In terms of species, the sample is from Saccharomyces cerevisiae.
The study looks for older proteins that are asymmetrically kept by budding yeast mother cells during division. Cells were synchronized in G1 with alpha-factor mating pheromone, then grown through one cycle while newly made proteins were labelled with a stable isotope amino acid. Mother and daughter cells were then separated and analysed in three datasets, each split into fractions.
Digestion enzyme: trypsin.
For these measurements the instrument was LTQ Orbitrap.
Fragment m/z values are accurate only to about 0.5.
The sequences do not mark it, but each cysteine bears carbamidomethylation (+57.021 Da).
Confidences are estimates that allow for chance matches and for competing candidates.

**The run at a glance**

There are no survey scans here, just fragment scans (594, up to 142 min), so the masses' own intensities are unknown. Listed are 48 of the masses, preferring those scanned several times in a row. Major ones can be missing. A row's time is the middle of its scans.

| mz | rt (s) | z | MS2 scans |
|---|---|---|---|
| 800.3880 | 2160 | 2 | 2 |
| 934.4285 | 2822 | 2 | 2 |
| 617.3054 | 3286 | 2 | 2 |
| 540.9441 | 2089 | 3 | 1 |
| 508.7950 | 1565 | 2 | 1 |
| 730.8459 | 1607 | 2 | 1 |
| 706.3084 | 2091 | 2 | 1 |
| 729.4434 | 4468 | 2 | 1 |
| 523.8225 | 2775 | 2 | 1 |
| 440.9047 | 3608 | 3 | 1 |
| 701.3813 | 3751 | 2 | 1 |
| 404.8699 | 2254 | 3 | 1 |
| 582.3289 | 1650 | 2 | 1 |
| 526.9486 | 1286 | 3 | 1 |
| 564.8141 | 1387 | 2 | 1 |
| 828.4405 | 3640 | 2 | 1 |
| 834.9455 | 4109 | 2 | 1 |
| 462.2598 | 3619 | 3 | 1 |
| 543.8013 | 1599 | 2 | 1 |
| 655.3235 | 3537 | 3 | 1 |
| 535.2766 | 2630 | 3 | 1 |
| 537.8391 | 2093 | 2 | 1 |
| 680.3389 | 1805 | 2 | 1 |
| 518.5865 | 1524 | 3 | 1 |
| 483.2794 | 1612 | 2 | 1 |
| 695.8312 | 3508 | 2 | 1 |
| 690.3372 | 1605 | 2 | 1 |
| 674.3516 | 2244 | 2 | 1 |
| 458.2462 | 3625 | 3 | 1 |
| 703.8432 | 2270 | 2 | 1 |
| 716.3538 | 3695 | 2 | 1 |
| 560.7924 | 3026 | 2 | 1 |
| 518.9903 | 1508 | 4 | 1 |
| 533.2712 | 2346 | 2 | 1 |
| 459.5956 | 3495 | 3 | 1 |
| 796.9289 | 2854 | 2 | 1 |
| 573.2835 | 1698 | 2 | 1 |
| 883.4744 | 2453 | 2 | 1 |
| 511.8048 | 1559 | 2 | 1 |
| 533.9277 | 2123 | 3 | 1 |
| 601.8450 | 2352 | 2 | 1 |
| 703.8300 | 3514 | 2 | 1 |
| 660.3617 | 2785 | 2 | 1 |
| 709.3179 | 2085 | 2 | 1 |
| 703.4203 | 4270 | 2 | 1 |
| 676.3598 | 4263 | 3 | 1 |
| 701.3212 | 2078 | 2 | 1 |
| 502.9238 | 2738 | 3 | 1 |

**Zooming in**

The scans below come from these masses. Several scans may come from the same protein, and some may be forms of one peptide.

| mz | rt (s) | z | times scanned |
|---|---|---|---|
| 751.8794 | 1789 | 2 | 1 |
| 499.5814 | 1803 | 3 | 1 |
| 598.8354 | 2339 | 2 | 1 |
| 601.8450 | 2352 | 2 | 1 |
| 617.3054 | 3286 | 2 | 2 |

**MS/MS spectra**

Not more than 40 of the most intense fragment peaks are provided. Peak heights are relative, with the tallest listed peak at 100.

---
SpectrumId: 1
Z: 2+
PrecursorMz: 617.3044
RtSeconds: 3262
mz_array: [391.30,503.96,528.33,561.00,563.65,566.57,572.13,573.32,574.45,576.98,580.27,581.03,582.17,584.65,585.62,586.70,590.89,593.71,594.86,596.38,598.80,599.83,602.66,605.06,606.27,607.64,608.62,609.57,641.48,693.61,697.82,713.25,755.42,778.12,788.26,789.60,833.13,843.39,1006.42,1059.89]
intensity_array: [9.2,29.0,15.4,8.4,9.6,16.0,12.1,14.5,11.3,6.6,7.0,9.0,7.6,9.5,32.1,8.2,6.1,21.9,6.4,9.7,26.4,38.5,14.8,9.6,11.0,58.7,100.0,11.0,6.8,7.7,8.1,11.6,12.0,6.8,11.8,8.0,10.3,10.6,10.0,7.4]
Best hit: INFAM[+15.9949]IHTDR (confidence 99%)
Protein: Ribose-phosphate pyrophosphokinase 1 (PRS1, P32895)
Marked peaks: 391.30 (y3+) | 528.33 (y4+) | 641.48 (y5+) | 788.26 (y6+) | 1006.42 (y8+) | 503.96 (y8++) | 561.00 (y9++) | 843.39 (b7+) | 608.62 (prec-H2O++)

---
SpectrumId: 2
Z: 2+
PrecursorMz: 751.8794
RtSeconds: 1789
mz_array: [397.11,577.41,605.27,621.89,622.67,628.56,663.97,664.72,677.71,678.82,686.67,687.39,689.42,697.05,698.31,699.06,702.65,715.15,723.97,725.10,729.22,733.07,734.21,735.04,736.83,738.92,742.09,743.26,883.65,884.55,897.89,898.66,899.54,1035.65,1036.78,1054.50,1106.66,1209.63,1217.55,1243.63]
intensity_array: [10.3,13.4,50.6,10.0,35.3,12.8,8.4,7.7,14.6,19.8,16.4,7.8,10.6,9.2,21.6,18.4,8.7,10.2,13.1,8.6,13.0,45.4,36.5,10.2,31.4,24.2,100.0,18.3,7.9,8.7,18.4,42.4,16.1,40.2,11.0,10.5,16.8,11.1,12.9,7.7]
Best hit: VCHAHPTLSEAFK[+6.0201] (confidence 85%)
Protein: Dihydrolipoyl dehydrogenase, mitochondrial (LPD1, P09624)
Marked peaks: 898.66 (y8+) | 1035.65 (y9+) | 1106.66 (y10+) | 1243.63 (y11+) | 622.67 (y11++) | 397.11 (b3+) | 605.27 (b5+) | 577.41 (a5+) | 899.54 (y8+ M+1) | 1036.78 (y9+ M+1)

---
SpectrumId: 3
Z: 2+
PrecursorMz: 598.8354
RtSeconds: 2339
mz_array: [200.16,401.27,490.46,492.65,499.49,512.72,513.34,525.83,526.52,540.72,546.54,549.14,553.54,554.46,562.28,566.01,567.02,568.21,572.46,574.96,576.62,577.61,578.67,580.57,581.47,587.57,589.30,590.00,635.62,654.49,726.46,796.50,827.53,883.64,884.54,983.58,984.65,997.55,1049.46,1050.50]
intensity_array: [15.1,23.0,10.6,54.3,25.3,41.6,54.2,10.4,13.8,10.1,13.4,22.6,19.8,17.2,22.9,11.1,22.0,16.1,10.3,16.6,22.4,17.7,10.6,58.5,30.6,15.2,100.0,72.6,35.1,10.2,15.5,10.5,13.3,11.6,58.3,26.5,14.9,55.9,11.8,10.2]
Best hit: AQIGTTDLHIK (confidence 99%)
Protein: Serine palmitoyltransferase 2 (LCB2, P40970)
Marked peaks: 726.46 (y6+) | 827.53 (y7+) | 884.54 (y8+) | 997.55 (y9+) | 499.49 (y9++) | 200.16 (b2+) | 572.46 (b6+) | 525.83 (b10++) | 590.00 (prec-H2O++)

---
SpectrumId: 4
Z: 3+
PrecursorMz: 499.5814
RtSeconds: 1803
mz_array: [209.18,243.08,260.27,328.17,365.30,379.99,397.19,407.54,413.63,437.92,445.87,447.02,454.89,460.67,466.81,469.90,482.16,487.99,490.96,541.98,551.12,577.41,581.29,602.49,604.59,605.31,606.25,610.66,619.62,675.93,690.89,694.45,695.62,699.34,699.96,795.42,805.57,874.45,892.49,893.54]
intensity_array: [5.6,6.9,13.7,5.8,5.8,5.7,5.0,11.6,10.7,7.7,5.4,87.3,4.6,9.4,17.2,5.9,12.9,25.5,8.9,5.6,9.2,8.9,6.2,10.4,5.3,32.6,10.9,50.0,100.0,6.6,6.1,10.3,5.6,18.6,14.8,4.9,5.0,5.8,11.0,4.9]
Relative to scan 2, this peptide measures about 6.02 Da lighter. The peaks in common include that scan's b3+ and b5+. Moved by the same mass, divided by the ion's charge: that scan's y8+ to 892.49, y11++ to 619.62.
Best hit: VCHAHPTLSEAFK (confidence 99%)
Protein: Dihydrolipoyl dehydrogenase, mitochondrial (LPD1, P09624)
Marked peaks: 365.30 (y3+) | 581.29 (y5+) | 694.45 (y6+) | 795.42 (y7+) | 892.49 (y8+) | 447.02 (y8++) | 551.12 (y10++) | 619.62 (y11++) | 413.63 (y11+++) | 699.34 (y12++) | 466.81 (y12+++) | 260.27 (b2+) | 397.19 (b3+) | 605.31 (b5+) | 602.49 (b11++) | 675.93 (b12++) | 437.92 (y8-H2O++) | 541.98 (y10-H2O++) | 577.41 (a5+) | 606.25 (b5+ M+1) | 695.62 (y6+ M+1) | 893.54 (y8+ M+1)

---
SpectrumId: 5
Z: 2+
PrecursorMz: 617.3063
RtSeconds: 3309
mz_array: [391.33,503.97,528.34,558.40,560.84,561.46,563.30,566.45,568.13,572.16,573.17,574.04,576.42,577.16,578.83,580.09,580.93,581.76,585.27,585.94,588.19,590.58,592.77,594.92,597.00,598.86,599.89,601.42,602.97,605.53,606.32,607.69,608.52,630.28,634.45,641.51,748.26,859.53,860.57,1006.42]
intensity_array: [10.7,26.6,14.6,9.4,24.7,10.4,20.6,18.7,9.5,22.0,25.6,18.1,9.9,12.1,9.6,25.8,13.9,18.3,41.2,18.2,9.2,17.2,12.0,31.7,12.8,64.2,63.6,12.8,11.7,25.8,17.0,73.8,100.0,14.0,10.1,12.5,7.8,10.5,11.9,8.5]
Same precursor as scan 1. The peaks in common include that scan's y3+, y4+, y5+, y8+, y8++ and y9++.
Best hit: INFAM[+15.9949]IHTDR (confidence 99%)
Protein: Ribose-phosphate pyrophosphokinase 1 (PRS1, P32895)
Marked peaks: 391.33 (y3+) | 528.34 (y4+) | 641.51 (y5+) | 859.53 (y7+) | 1006.42 (y8+) | 503.97 (y8++) | 560.84 (y9++) | 608.52 (prec-H2O++)

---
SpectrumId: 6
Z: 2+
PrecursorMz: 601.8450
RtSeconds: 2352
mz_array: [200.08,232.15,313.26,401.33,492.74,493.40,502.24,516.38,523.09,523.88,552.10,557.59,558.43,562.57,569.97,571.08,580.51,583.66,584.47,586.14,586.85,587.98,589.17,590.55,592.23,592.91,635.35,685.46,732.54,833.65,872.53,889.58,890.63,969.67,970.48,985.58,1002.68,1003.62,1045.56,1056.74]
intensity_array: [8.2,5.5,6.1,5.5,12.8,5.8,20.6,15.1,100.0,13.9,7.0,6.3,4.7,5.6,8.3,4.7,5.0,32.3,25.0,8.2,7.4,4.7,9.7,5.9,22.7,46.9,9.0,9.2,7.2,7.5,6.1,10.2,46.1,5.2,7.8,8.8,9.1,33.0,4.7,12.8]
Compared with scan 3, this peptide measures about 6.02 Da heavier. Recurring here: that scan's b2+. Moved by the same mass, divided by the ion's charge: scan 3's y6+ to 732.54, y7+ to 833.65, y8+ to 890.63, y9+ to 1003.62, y9++ to 502.24.
Best hit: AQIGTTDLHIK[+6.0201] (confidence 99%)
Protein: Serine palmitoyltransferase 2 (LCB2, P40970)
Marked peaks: 516.38 (y4+) | 732.54 (y6+) | 833.65 (y7+) | 890.63 (y8+) | 1003.62 (y9+) | 502.24 (y9++) | 200.08 (b2+) | 313.26 (b3+) | 872.53 (y8-H2O+) | 985.58 (y9-H2O+) | 493.40 (y9-H2O++) | 592.91 (prec-H2O++)

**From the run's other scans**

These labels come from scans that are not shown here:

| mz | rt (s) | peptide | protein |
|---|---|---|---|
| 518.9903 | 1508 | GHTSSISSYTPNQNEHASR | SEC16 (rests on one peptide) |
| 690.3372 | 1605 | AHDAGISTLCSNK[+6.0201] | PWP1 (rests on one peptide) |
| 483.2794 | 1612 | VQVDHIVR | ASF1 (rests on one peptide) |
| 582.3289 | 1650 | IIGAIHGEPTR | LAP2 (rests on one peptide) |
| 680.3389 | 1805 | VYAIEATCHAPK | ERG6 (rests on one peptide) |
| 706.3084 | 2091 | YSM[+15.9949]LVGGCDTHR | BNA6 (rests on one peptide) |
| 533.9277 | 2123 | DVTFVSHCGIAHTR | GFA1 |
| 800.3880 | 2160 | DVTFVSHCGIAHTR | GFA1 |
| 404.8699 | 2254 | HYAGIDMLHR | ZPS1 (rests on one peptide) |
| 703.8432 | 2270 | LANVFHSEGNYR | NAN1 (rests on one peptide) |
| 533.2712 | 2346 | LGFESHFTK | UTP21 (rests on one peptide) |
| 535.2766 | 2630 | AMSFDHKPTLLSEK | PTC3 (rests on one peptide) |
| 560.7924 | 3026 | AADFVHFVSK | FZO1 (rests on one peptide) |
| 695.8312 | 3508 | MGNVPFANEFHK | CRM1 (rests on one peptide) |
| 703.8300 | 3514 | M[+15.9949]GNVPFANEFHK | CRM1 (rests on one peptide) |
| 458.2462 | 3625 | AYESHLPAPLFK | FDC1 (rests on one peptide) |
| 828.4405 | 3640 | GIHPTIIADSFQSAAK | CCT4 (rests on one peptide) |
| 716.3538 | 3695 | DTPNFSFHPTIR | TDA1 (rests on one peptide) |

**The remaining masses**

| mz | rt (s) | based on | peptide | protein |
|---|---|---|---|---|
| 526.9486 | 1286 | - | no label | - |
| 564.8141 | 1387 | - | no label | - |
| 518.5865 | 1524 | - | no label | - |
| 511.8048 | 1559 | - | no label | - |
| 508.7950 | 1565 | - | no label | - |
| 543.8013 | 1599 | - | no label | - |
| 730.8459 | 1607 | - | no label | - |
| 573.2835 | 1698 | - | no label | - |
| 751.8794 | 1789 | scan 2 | VCHAHPTLSEAFK[+6.0201] | LPD1 |
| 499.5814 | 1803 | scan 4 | VCHAHPTLSEAFK | LPD1 |
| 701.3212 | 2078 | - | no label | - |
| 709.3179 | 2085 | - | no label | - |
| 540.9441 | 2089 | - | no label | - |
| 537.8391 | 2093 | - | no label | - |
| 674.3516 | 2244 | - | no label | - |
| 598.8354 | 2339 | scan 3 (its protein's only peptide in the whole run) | AQIGTTDLHIK | LCB2 (rests on one peptide) |
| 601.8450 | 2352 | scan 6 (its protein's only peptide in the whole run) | AQIGTTDLHIK[+6.0201] | LCB2 (rests on one peptide) |
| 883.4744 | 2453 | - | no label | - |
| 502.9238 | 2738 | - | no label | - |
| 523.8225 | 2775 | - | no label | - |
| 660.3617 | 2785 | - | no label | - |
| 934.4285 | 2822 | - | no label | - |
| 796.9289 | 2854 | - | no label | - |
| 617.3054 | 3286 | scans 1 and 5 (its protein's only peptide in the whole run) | INFAM[+15.9949]IHTDR | PRS1 (rests on one peptide) |
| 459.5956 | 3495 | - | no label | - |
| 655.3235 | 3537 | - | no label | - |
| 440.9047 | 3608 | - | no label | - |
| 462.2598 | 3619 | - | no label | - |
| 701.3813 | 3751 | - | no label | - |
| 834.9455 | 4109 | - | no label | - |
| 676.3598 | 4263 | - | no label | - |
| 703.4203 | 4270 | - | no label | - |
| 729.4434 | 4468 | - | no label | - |